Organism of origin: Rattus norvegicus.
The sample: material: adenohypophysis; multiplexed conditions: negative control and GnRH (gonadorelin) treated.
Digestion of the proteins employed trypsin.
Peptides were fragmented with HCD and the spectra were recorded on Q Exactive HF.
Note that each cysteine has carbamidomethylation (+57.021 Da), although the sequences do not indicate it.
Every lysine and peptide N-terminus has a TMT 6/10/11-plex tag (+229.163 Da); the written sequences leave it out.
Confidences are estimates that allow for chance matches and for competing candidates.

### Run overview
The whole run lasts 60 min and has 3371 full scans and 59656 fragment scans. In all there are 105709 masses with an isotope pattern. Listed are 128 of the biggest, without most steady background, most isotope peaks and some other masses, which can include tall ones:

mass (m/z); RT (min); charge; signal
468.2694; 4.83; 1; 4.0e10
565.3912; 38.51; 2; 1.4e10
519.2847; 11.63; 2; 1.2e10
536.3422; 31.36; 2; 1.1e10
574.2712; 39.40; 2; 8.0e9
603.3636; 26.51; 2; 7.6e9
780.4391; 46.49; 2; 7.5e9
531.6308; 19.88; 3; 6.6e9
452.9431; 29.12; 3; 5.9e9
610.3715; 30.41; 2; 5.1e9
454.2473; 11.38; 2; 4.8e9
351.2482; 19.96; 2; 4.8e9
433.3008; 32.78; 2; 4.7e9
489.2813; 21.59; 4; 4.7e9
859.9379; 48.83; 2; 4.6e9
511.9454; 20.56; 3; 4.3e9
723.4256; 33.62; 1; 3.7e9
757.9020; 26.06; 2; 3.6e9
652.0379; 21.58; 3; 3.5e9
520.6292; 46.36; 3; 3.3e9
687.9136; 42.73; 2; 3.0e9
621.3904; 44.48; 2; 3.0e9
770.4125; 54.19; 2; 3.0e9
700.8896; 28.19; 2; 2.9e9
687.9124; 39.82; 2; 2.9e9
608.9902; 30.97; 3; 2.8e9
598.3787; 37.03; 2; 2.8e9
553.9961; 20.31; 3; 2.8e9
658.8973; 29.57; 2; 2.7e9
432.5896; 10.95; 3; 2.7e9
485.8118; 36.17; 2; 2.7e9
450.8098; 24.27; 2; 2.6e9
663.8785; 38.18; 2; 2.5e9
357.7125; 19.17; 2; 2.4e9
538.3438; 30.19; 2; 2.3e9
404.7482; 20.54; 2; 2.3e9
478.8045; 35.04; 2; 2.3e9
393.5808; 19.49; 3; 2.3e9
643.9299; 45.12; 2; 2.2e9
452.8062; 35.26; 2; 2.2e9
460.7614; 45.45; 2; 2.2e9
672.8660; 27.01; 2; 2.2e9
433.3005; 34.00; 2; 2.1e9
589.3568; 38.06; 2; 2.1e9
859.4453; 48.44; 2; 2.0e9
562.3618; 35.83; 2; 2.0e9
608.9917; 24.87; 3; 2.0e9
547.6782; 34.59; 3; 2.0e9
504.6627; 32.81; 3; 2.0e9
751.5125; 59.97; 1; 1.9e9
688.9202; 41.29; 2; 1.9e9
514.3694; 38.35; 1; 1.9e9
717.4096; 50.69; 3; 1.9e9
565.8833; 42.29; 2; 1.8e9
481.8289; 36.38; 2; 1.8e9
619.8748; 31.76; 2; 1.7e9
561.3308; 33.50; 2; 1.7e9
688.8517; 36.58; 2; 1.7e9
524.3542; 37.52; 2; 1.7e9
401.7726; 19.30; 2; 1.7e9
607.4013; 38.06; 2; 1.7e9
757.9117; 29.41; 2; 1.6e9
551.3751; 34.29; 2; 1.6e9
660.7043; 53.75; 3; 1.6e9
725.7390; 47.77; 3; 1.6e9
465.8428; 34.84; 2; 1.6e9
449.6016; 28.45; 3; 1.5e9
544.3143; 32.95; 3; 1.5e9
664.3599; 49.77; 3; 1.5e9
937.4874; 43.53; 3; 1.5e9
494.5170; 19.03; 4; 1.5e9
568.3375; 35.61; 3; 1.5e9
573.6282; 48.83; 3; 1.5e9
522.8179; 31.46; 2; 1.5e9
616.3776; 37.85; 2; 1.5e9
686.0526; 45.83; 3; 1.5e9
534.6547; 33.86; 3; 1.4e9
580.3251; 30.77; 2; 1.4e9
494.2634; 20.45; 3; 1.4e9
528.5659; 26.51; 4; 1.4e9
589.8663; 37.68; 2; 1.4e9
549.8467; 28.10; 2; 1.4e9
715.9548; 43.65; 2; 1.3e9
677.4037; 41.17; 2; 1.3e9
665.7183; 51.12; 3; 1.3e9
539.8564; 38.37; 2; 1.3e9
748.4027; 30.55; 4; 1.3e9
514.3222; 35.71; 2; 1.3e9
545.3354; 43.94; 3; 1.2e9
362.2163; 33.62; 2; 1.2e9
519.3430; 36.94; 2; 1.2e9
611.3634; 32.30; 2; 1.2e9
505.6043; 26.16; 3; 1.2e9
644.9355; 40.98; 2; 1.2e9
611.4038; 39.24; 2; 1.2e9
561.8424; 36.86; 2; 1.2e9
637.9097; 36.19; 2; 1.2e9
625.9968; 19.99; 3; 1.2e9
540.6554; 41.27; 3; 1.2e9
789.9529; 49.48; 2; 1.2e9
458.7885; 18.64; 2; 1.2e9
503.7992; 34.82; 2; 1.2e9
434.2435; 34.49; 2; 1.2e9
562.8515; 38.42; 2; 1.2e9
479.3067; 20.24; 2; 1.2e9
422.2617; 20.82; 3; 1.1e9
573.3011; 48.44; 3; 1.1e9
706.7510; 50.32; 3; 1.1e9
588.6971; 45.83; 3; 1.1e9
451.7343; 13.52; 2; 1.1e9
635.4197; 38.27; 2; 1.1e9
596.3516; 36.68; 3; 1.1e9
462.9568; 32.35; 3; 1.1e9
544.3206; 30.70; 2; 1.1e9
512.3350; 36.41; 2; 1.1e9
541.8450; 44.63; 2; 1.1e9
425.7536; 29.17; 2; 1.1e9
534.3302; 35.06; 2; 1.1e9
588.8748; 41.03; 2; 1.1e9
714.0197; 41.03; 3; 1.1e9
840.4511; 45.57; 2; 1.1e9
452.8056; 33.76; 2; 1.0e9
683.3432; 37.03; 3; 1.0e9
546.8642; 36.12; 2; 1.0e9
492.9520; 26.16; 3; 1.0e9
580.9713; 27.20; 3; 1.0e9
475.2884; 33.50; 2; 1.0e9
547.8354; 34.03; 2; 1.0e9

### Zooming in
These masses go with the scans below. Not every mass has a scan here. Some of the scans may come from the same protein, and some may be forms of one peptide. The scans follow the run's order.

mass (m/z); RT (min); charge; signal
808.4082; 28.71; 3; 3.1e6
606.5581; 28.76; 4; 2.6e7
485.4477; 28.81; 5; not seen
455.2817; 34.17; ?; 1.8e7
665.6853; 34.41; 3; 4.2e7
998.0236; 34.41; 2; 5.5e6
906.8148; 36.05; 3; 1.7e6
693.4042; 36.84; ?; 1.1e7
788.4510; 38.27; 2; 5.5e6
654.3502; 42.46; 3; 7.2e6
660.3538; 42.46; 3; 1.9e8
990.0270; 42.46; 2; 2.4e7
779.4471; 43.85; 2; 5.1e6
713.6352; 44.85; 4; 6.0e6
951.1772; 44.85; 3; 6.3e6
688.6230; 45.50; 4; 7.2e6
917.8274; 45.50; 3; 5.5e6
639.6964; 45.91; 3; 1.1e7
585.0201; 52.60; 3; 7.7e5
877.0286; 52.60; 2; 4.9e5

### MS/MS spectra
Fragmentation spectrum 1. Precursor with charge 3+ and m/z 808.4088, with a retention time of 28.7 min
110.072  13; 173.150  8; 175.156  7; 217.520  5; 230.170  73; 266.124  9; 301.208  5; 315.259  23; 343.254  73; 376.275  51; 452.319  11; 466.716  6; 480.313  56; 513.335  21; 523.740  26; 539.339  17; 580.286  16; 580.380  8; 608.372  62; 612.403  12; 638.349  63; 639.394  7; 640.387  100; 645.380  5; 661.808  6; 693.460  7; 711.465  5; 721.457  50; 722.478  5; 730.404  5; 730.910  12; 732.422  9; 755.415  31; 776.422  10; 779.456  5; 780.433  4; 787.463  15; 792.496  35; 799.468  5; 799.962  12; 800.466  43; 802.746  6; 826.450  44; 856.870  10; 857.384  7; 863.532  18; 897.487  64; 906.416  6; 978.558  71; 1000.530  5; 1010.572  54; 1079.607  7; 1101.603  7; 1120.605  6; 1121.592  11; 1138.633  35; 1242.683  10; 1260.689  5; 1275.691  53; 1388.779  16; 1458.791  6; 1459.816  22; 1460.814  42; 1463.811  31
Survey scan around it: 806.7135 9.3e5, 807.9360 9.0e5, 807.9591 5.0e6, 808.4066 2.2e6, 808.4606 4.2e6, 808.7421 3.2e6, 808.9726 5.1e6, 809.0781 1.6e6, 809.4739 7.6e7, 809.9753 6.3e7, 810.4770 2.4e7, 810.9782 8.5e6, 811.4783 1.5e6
Annotation:
376.275 y(1)
513.335 y(2)
612.403 y(3)
711.465 y(4)
1000.530 y(6)
1101.603 y(7)
301.208 b(1)
466.716 b(6)(2+)
523.740 b(7)(2+)
580.286 b(8)(2+)
661.808 b(9)(2+)
856.870 b(12)(2+)
906.416 b(13)(2+)
693.460 y(4)-H2O
802.746 parent-NH3(3+)
110.072 immonium H
230.170 tag ion
Rank 1: ADYESHNLYTCEVVHK - 0.90
From: Ig-like domain-containing protein (B2RZB2)

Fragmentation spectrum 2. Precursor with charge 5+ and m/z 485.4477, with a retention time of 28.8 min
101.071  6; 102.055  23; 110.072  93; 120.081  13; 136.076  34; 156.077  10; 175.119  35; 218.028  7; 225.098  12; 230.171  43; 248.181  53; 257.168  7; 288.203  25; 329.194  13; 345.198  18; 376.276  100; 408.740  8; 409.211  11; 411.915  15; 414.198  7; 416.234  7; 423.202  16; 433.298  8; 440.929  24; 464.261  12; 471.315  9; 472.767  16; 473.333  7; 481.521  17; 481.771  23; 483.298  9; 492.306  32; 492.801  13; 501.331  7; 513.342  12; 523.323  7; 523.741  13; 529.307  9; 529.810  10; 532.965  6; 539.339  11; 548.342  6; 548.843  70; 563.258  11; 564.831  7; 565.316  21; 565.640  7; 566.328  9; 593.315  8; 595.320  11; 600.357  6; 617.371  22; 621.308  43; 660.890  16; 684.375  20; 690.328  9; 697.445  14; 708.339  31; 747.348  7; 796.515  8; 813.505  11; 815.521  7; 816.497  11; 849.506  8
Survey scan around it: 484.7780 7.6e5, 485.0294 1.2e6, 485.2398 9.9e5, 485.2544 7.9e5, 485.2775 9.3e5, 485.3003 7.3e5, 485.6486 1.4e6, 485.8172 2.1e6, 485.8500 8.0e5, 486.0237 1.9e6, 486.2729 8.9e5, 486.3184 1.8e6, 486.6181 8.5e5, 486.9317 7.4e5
Annotation:
376.276 y(1)
257.168 y(2)(2+)
416.234 b(2)
708.339 b(4)
523.741 b(7)(2+)
690.328 b(4)-H2O
102.055 immonium E
110.072 immonium H
136.076 immonium Y
230.171 tag ion
Rank 1: ADYESHNLYTCEVVHK - 0.90
From: Ig-like domain-containing protein (B2RZB2)

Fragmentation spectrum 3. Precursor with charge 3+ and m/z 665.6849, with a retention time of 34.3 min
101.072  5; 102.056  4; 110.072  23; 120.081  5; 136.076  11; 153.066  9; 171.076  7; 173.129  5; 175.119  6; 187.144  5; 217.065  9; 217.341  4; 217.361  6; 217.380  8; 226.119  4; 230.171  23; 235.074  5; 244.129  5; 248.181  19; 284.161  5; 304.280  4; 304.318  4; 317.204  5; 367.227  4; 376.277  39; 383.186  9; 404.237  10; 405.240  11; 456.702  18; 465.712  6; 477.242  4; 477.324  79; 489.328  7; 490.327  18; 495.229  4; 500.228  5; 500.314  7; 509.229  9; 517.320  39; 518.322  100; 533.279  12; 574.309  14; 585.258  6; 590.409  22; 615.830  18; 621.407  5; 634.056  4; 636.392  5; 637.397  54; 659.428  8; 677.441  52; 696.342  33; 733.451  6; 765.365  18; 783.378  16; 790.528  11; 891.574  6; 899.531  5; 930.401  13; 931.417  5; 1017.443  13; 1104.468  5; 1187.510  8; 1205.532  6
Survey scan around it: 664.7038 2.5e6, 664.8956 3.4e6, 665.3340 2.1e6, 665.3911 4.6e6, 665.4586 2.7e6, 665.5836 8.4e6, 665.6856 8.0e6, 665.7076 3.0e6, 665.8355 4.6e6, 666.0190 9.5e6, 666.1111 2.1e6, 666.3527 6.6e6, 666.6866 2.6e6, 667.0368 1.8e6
Annotation:
376.277 y(1)
477.324 y(2)
590.409 y(3)
677.441 y(4)
790.528 y(5)
891.574 y(6)
533.279 b(3)
696.342 b(4)
783.378 b(5)
930.401 b(6)
1017.443 b(7)
1104.468 b(8)
1205.532 b(9)
659.428 y(4)-H2O
765.365 b(5)-H2O
1187.510 b(9)-H2O
317.204 a(1)
404.237 a(2)
217.065 SM[Oxidation]-H2O internal
235.074 SM[Oxidation] internal
136.076 immonium Y
230.171 tag ion
Rank 1: DSTYSM[Oxidation]SSTLSLTK - 0.98
From: Ig-like domain-containing protein (B2RZB2)

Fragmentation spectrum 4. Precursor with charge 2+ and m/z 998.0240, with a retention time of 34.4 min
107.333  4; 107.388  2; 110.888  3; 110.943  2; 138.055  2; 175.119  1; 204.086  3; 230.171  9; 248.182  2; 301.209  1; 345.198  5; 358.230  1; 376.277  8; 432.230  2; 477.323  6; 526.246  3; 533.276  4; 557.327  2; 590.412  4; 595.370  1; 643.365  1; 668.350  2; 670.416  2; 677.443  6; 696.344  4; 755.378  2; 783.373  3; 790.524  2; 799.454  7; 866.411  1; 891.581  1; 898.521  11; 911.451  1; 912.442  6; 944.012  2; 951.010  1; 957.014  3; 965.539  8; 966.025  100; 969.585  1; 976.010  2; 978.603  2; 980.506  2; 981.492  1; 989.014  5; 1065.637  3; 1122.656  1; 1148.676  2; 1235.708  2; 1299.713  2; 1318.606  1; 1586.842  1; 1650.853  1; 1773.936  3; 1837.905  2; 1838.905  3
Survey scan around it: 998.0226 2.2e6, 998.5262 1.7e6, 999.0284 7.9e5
The same neutral mass as scan 3, at another charge and at about the same time. Recurring here: that scan's b(4), b(5), y(1), y(2), y(3), y(4), y(5) and y(6).
Annotation:
376.277 y(1)
477.323 y(2)
590.412 y(3)
677.443 y(4)
790.524 y(5)
891.581 y(6)
978.603 y(7)
1065.637 y(8)
1299.713 y(10)
1650.853 y(13)
345.198 b(1)
432.230 b(2)
533.276 b(3)
696.344 b(4)
783.373 b(5)
1318.606 b(10)
1148.676 y(9)-CH4SO
1235.708 y(10)-CH4SO
1586.842 y(13)-CH4SO
866.411 b(6)-CH4SO
668.350 a(4)
755.378 a(5)
966.025 parent-CH4SO(2+)
989.014 parent-H2O(2+)
230.171 tag ion
Rank 1: DSTYSM[Oxidation]SSTLSLTK - 0.99
From: Ig-like domain-containing protein (B2RZB2)

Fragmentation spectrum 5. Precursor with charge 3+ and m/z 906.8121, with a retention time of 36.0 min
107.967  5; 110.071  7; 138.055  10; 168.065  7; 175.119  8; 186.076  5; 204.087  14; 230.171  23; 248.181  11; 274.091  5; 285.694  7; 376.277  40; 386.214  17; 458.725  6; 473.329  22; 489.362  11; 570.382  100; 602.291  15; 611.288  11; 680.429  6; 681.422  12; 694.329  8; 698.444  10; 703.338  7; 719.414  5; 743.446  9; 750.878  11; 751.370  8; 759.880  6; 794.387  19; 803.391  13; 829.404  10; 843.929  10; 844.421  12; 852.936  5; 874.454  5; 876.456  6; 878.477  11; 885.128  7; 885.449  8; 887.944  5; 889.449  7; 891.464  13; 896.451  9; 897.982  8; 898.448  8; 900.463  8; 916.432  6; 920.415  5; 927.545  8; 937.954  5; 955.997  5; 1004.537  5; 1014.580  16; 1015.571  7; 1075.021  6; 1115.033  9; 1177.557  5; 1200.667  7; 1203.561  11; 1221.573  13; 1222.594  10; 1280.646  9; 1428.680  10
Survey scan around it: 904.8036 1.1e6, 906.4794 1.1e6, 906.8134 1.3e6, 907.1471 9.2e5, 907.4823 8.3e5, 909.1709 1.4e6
Annotation:
376.277 y(1)
473.329 y(2)
570.382 y(3)
285.694 y(3)(2+)
698.444 y(4)
927.545 y(6)
1014.580 y(7)
1200.667 y(9)
829.404 b(5)
916.432 b(6)
458.725 b(6)(2+)
1221.573 b(9)
611.288 b(9)(2+)
703.338 b(11)(2+)
759.880 b(12)(2+)
803.391 b(13)(2+)
852.936 b(14)(2+)
896.451 b(15)(2+)
1075.021 b(18)(2+)
680.429 y(4)-H2O
681.422 y(4)-NH3
1203.561 b(9)-H2O
602.291 b(9)-H2O(2+)
694.329 b(11)-H2O(2+)
750.878 b(12)-H2O(2+)
794.387 b(13)-H2O(2+)
843.929 b(14)-H2O(2+)
937.954 b(16)-H2O(2+)
1115.033 b(19)-NH3(2+)
110.071 immonium H
230.171 tag ion
Rank 1: METTHSFGTPSISVSTQQPPK - 0.99
From: Lipoma-preferred partner homolog (Lpp, Q5XI07)

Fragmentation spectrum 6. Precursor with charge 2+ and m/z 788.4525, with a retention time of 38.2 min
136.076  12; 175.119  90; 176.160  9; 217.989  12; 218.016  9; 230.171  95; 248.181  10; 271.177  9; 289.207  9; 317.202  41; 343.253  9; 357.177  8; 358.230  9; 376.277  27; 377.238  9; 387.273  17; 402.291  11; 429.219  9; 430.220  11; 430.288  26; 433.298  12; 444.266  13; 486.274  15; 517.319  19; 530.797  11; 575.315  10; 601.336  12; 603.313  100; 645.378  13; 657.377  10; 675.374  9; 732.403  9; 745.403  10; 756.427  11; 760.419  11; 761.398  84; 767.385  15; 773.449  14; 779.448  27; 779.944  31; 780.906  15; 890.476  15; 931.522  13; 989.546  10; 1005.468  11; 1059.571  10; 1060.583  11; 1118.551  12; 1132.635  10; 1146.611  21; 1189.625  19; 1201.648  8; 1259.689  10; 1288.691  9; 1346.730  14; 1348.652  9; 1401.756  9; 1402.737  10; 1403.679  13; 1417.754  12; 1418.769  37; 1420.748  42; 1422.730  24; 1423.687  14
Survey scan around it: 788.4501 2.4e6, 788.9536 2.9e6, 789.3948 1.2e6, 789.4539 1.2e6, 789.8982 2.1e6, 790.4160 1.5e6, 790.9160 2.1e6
Annotation:
175.119 y(1)
387.273 y(3)
773.449 y(7)
931.522 y(9)
1059.571 y(10)
1146.611 y(11)
1259.689 y(12)
317.202 b(1)
430.288 b(2)
517.319 b(3)
645.378 b(4)
732.403 b(5)
890.476 b(7)
989.546 b(8)
1060.583 b(9)
1189.625 b(10)
1288.691 b(11)
271.177 y(2)-NH3
756.427 y(7)-NH3
289.207 a(1)
402.291 a(2)
779.448 parent-H2O(2+)
779.944 parent-NH3(2+)
230.171 tag ion
Rank 1: SLSQSASVAEVLR - 0.99
From: Thyroid hormone receptor interactor 11 (Trip11, D4ABD7)

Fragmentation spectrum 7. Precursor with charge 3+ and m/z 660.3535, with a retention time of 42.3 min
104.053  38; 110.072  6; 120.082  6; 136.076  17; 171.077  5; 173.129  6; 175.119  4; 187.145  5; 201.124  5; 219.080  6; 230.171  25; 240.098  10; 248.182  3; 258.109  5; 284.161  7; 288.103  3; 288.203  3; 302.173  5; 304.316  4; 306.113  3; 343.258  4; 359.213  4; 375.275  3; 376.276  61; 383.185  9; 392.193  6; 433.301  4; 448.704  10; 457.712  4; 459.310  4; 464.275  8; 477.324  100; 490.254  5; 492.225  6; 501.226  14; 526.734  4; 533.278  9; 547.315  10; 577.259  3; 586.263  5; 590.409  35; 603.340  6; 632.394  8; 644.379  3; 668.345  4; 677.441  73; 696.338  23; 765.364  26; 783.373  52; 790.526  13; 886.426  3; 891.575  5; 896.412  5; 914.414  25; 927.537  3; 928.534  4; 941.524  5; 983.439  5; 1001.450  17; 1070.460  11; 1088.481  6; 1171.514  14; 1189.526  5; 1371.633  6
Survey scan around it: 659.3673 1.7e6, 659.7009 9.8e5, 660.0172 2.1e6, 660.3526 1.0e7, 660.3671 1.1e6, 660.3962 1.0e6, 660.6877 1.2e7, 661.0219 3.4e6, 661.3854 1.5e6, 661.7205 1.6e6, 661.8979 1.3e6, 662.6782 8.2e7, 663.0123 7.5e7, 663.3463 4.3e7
Compared with scan 3, this peptide measures about 15.99 Da lighter. Recurring here: scan 3's b(4), b(5), y(1), y(2), y(3), y(4), y(5) and y(6). Moved by the same mass: that scan's b(6) to 914.414, b(7) to 1001.450, b(8) to 1088.481, b(9) to 1189.526.
Annotation:
376.276 y(1)
477.324 y(2)
590.409 y(3)
677.441 y(4)
790.526 y(5)
891.575 y(6)
533.278 b(3)
696.338 b(4)
783.373 b(5)
914.414 b(6)
1001.450 b(7)
1088.481 b(8)
1189.526 b(9)
459.310 y(2)-H2O
765.364 b(5)-H2O
896.412 b(6)-H2O
983.439 b(7)-H2O
1070.460 b(8)-H2O
1171.514 b(9)-H2O
1371.633 b(11)-H2O
668.345 a(4)
173.129 LS-CO internal
201.124 LS internal
219.080 SM internal
284.161 STL-H2O internal
288.103 SMS-H2O internal
302.173 STL internal
306.113 SMS internal
104.053 immonium M
136.076 immonium Y
230.171 tag ion
Rank 1: DSTYSMSSTLSLTK - 0.99
From: Ig-like domain-containing protein (B2RZB2)

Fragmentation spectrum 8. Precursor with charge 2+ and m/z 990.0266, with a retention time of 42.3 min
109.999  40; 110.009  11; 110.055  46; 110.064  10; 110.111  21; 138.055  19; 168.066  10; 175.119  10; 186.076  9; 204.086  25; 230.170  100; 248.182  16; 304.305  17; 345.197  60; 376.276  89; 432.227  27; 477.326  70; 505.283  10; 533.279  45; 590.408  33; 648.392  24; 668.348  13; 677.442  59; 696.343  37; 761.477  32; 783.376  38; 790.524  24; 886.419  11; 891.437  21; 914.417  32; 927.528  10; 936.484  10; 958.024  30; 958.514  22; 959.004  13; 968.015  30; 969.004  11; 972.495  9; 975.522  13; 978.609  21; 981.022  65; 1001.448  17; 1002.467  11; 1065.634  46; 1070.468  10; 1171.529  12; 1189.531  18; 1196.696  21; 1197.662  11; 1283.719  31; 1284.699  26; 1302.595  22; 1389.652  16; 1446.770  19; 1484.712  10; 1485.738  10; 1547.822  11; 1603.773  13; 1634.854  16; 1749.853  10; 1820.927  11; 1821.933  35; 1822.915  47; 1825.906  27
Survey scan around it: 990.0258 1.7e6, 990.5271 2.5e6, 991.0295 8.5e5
The same neutral mass as scan 7, at another charge and at about the same time. Recurring here: scan 7's b(6), b(7), b(9), y(1), y(2), y(3), y(4) and y(5).
Annotation:
376.276 y(1)
477.326 y(2)
590.408 y(3)
677.442 y(4)
790.524 y(5)
978.609 y(7)
1065.634 y(8)
1196.696 y(9)
1283.719 y(10)
1446.770 y(11)
1547.822 y(12)
1634.854 y(13)
345.197 b(1)
432.227 b(2)
533.279 b(3)
696.343 b(4)
783.376 b(5)
914.417 b(6)
1001.448 b(7)
1189.531 b(9)
1302.595 b(10)
1389.652 b(11)
1603.773 b(13)
1070.468 b(8)-H2O
1171.529 b(9)-H2O
1484.712 b(12)-H2O
505.283 a(3)
668.348 a(4)
886.419 a(6)
981.022 parent-H2O(2+)
230.170 tag ion
Rank 1: DSTYSMSSTLSLTK - 0.99
From: Ig-like domain-containing protein (B2RZB2)

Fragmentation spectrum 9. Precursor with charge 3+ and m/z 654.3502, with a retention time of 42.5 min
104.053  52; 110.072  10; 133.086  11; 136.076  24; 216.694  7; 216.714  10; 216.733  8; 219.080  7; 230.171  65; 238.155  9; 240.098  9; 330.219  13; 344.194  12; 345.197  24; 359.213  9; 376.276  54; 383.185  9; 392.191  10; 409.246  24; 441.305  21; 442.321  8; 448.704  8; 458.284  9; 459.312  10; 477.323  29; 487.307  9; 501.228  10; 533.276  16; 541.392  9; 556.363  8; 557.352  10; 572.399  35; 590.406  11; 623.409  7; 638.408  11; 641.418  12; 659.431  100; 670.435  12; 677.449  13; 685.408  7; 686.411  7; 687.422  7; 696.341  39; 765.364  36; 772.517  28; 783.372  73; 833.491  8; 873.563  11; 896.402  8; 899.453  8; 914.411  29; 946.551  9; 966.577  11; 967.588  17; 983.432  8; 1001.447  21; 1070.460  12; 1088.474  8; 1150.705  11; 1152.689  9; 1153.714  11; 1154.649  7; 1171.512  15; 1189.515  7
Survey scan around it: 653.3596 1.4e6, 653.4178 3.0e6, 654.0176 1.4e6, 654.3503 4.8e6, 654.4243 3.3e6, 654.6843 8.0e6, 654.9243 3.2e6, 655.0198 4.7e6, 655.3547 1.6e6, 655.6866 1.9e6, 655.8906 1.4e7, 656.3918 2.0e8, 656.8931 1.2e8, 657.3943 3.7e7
Annotation: no ion series assigned
Rank 1: unidentified

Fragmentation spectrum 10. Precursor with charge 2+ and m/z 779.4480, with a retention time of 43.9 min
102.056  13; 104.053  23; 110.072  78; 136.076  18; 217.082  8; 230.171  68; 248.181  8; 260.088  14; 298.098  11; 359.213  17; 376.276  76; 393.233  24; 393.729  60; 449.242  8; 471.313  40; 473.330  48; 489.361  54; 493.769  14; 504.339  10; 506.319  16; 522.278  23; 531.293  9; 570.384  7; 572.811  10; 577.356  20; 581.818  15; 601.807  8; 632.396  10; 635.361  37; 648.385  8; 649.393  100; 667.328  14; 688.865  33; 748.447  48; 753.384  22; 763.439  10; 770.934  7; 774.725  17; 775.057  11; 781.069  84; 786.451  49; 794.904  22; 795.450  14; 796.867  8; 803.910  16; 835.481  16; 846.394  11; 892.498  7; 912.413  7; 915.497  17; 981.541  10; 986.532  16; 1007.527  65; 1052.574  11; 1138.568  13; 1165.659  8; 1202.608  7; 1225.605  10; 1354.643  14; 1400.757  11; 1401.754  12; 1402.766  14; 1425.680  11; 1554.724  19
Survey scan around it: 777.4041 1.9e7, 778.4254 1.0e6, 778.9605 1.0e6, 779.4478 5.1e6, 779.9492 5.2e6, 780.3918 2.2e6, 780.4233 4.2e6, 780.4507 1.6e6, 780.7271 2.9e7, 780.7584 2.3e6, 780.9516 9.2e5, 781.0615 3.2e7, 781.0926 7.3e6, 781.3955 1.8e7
Annotation:
376.276 y(1)
504.339 y(2)
632.396 y(3)
795.450 y(4)
981.541 y(5)
1052.574 y(6)
1165.659 y(7)
393.233 b(1)
506.319 b(2)
577.356 b(3)
763.439 b(4)
770.934 parent-NH3(2+)
136.076 immonium Y
230.171 tag ion
Rank 1: YIAWYQQK - 0.60 / YLAWYQQK - 0.35
From: Ig-like domain-containing protein (B2RZB2)

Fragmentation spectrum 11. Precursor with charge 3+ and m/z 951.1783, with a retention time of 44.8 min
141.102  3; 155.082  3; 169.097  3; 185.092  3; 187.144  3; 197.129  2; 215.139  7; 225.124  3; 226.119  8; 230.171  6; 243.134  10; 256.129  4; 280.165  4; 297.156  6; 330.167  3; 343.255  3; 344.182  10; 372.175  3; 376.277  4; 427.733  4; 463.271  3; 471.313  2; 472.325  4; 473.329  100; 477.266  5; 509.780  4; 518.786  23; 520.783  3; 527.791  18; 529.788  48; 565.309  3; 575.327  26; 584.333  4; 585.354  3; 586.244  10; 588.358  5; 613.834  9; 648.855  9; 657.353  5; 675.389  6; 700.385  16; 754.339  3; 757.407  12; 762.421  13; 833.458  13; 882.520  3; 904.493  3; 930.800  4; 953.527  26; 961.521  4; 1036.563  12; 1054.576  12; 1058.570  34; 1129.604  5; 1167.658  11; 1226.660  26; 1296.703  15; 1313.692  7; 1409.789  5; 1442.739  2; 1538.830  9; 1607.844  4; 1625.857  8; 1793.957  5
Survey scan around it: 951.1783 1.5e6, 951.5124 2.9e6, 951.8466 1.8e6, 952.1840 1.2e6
Annotation:
376.277 y(1)
473.329 y(2)
588.358 y(3)
675.389 y(4)
762.421 y(5)
833.458 y(6)
904.493 y(7)
961.521 y(8)
1058.570 y(9)
529.788 y(9)(2+)
1129.604 y(10)
565.309 y(10)(2+)
1226.660 y(11)
613.834 y(11)(2+)
1313.692 y(12)
657.353 y(12)(2+)
1442.739 y(13)
343.255 b(1)
471.313 b(2)
585.354 b(3)
700.385 b(4)
757.407 b(5)
953.527 b(7)
1054.576 b(8)
1167.658 b(9)
1296.703 b(10)
1409.789 b(11)
1538.830 b(12)
1625.857 b(13)
1793.957 b(15)
520.783 y(9)-H2O(2+)
1036.563 b(8)-H2O
1607.844 b(13)-H2O
141.102 PA-CO internal
155.082 GP internal
169.097 PA internal
185.092 SP internal
187.144 TI-CO internal
197.129 PV internal
215.139 TI internal
225.124 IE-H2O internal
226.119 APG internal
243.134 IE internal
256.129 SPA internal
297.156 APGA internal
330.167 LES internal
344.182 TIE internal
372.175 ELE internal
230.171 tag ion
Rank 1: IQNDGPVTIELESPAPGAASSDPK - 0.99
From: D-aminoacyl-tRNA deacylase (Dtd1, B0K014)

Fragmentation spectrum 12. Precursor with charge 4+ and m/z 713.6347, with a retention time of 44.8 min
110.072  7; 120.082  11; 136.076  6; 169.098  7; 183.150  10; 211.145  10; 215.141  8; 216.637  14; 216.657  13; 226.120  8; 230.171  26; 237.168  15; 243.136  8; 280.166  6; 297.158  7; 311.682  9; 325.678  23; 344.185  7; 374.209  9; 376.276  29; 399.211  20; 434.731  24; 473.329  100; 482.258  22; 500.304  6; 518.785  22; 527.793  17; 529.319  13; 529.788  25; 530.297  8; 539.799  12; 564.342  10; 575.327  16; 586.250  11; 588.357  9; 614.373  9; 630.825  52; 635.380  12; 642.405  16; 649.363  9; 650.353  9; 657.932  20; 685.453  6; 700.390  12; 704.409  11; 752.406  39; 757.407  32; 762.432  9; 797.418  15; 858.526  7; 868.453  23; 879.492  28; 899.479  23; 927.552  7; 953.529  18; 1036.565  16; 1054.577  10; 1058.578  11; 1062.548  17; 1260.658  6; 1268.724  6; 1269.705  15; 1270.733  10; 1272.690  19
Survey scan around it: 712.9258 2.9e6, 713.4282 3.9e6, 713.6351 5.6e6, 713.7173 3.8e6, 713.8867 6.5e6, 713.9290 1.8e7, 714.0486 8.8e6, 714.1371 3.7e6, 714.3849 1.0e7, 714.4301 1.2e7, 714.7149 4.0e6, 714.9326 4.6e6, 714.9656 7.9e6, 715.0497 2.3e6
The same neutral mass as scan 11, in a different charge state and at about the same time. Shared peaks include that scan's b(7), b(8), y(1), y(2), y(3), y(5), y(9) and y(9)(2+).
Annotation:
376.276 y(1)
473.329 y(2)
237.168 y(2)(2+)
588.357 y(3)
762.432 y(5)
1058.578 y(9)
529.788 y(9)(2+)
899.479 y(16)(2+)
700.390 b(4)
757.407 b(5)
953.529 b(7)
1054.577 b(8)
1036.565 b(8)-H2O
226.120 APG internal
297.158 APGA internal
344.185 TIE internal
230.171 tag ion
Rank 1: IQNDGPVTIELESPAPGAASSDPK - 0.90
From: D-aminoacyl-tRNA deacylase (Dtd1, B0K014)

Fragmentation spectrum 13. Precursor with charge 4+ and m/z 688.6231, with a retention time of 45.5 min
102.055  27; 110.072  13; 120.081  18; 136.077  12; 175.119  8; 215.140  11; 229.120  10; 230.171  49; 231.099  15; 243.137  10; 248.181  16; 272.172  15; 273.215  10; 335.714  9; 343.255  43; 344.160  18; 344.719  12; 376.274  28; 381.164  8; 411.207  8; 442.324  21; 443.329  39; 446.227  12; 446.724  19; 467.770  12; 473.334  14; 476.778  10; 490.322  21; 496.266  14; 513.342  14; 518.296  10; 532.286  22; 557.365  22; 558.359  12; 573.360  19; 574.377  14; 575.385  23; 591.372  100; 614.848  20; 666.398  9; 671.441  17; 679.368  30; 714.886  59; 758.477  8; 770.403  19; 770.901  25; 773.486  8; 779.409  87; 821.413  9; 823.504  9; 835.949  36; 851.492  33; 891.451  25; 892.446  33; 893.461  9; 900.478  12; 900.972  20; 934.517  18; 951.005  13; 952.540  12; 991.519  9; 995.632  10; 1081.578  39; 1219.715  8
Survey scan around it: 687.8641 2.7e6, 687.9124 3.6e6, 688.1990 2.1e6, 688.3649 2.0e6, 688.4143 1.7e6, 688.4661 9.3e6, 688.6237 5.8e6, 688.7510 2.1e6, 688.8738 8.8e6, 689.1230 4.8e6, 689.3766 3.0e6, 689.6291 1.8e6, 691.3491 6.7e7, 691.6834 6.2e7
Annotation:
175.119 y(1)
272.172 y(2)
758.477 y(4)
614.848 y(8)(2+)
679.368 y(9)(2+)
714.886 y(10)(2+)
779.409 y(11)(2+)
835.949 y(12)(2+)
900.478 y(13)(2+)
951.005 y(14)(2+)
343.255 b(1)
490.322 b(2)
591.372 b(3)
851.492 b(5)
952.540 b(6)
1081.578 b(7)
770.403 y(11)-H2O(2+)
770.901 y(11)-NH3(2+)
573.360 b(3)-H2O
934.517 b(6)-H2O
215.140 EI-CO internal
229.120 VE internal
231.099 TE internal
243.137 EI internal
102.055 immonium E
120.081 immonium F
136.077 immonium Y
230.171 tag ion
900.972 y(13)(2+)+i
Rank 1: LFTPYTEIEAENEQVEKPR - 0.99
From: Rab proteins geranylgeranyltransferase component A 1 (Chm, P37727)

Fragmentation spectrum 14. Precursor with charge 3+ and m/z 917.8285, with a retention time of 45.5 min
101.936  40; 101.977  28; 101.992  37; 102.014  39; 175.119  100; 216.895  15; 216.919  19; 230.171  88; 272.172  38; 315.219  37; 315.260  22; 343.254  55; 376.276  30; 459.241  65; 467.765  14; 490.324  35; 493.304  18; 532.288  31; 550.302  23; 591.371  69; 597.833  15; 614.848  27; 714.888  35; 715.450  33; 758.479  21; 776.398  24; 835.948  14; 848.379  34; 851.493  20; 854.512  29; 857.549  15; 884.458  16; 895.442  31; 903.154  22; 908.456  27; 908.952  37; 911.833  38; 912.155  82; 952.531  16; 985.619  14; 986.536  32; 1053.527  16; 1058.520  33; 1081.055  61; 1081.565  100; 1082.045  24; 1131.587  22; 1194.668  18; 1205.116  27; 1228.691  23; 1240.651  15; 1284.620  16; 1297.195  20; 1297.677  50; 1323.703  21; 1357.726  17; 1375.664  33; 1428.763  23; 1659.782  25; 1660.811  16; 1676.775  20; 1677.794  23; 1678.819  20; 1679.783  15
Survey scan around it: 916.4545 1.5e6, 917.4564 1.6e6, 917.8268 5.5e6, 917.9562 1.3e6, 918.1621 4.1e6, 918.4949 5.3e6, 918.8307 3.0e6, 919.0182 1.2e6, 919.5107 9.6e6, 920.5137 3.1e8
Same neutral mass as scan 13, in a different charge state and at about the same time. The peaks in common include that scan's b(6), b(7), y(1), y(2), y(4), y(8)(2+), y(10)(2+) and y(12)(2+).
Annotation:
175.119 y(1)
272.172 y(2)
315.219 y(3)(2+)
758.479 y(4)
857.549 y(5)
493.304 y(6)(2+)
1228.691 y(8)
614.848 y(8)(2+)
1357.726 y(9)
1428.763 y(10)
714.888 y(10)(2+)
835.948 y(12)(2+)
1081.055 y(16)(2+)
1131.587 y(17)(2+)
1205.116 y(18)(2+)
343.254 b(1)
490.324 b(2)
591.371 b(3)
851.493 b(5)
952.531 b(6)
1081.565 b(7)
1194.668 b(8)
1323.703 b(9)
1240.651 b(17)(2+)
315.260 a(1)
911.833 parent-H2O(3+)
912.155 parent-NH3(3+)
230.171 tag ion
Rank 1: LFTPYTEIEAENEQVEKPR - 0.99
From: Rab proteins geranylgeranyltransferase component A 1 (Chm, P37727)

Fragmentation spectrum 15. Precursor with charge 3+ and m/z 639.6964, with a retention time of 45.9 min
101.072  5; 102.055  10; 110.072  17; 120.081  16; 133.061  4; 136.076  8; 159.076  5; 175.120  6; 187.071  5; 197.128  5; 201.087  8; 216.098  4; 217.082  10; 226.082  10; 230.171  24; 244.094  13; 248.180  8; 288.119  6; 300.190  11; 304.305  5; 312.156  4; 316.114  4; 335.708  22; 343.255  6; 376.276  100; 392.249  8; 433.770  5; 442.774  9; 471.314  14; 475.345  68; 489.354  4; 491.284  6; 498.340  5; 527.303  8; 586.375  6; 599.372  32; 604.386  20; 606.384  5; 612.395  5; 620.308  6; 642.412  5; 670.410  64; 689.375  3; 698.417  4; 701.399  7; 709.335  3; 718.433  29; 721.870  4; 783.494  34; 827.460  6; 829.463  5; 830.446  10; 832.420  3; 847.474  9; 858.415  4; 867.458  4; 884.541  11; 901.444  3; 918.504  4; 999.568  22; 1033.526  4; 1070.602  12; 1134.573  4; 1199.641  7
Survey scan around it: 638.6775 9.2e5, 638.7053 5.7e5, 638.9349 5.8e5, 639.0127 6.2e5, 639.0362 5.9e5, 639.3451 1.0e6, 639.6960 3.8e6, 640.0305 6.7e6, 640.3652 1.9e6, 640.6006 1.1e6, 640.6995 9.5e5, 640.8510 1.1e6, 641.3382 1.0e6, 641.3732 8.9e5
Annotation:
376.276 y(1)
475.345 y(2)
604.386 y(3)
718.433 y(4)
847.474 y(5)
918.504 y(6)
1033.526 y(7)
343.255 b(1)
471.314 b(2)
599.372 b(3)
670.410 b(4)
783.494 b(5)
884.541 b(6)
999.568 b(7)
1070.602 b(8)
1199.641 b(9)
586.375 y(3)-H2O
701.399 y(4)-NH3
829.463 y(5)-H2O
830.446 y(5)-NH3
642.412 a(4)
159.076 DA-CO internal
187.071 DA internal
201.087 AE internal
216.098 EN-CO internal
217.082 TD internal
226.082 EN-H2O internal
244.094 EN internal
288.119 TDA internal
316.114 DAE internal
101.072 immonium Q
102.055 immonium E
230.171 tag ion
Rank 1: LQQALTDAENEVK - 0.99
From: Thyroid hormone receptor interactor 11 (Trip11, D4ABD7)

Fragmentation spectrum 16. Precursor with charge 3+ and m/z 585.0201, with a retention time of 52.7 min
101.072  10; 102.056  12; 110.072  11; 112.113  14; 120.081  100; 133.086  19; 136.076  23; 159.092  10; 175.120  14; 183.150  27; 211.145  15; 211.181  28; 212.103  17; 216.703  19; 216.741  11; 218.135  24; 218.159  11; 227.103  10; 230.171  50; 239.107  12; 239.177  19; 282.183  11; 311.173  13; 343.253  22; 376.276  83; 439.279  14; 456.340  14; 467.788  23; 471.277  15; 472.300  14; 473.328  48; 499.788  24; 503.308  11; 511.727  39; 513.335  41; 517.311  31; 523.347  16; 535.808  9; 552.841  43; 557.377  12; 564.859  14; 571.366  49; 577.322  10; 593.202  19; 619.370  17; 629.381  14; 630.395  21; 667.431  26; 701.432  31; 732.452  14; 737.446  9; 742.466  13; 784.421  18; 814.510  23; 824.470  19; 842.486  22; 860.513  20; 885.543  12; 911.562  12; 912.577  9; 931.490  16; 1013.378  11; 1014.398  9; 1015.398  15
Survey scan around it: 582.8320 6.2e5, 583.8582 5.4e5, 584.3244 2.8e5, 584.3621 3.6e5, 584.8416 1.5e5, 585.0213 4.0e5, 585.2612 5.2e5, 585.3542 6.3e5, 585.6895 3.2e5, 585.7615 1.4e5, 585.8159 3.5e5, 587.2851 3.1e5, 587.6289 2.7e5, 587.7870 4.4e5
Annotation:
175.120 y(1)
517.311 y(5)
630.395 y(6)
701.432 y(7)
814.510 y(8)
911.562 y(9)
343.253 b(1)
456.340 b(2)
571.366 b(3)
842.486 b(6)
737.446 b(5)-H2O
824.470 b(6)-H2O
230.171 tag ion
Rank 1: LLDPSSPLALALSAR - 0.99
From: SH3 and multiple ankyrin repeat domains protein 2 (Shank2, Q9QX74)

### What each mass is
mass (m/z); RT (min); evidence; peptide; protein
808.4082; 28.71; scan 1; ADYESHNLYTCEVVHK; Ig-like domain-containing protein (B2RZB2)
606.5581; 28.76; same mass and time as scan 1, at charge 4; ADYESHNLYTCEVVHK; Ig-like domain-containing protein (B2RZB2)
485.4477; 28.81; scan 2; ADYESHNLYTCEVVHK; Ig-like domain-containing protein (B2RZB2)
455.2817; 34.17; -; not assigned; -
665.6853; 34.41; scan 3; DSTYSM[Oxidation]SSTLSLTK; Ig-like domain-containing protein (B2RZB2)
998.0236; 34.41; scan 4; DSTYSM[Oxidation]SSTLSLTK; Ig-like domain-containing protein (B2RZB2)
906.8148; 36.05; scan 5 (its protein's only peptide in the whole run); METTHSFGTPSISVSTQQPPK; Lpp (rests on one peptide)
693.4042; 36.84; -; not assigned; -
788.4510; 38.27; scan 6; SLSQSASVAEVLR; Trip11
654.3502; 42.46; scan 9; not assigned; -
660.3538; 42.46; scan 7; DSTYSMSSTLSLTK; Ig-like domain-containing protein (B2RZB2)
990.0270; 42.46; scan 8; DSTYSMSSTLSLTK; Ig-like domain-containing protein (B2RZB2)
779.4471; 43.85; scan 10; YIAWYQQK (I or L uncertain); Ig-like domain-containing protein (B2RZB2)
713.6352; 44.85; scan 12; IQNDGPVTIELESPAPGAASSDPK; Dtd1
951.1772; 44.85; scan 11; IQNDGPVTIELESPAPGAASSDPK; Dtd1
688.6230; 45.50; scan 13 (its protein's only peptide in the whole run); LFTPYTEIEAENEQVEKPR; Chm (rests on one peptide)
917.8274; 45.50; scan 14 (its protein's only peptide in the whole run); LFTPYTEIEAENEQVEKPR; Chm (rests on one peptide)
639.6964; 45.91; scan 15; LQQALTDAENEVK; Trip11
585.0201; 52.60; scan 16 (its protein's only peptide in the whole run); LLDPSSPLALALSAR; Shank2 (rests on one peptide)
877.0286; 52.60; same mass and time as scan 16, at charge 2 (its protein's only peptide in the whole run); LLDPSSPLALALSAR; Shank2 (rests on one peptide)

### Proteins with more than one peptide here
- Scans 1, 2, 3, 4, 7, 8 and 10: 3 peptides of Ig-like domain-containing protein (B2RZB2). These scans cover residues 51-58 and 189-218 of its 233 residues.
- Scans 6 and 15: 2 peptides of Thyroid hormone receptor interactor 11 (Trip11, D4ABD7). These scans cover residues 311-336 of its 1910 residues.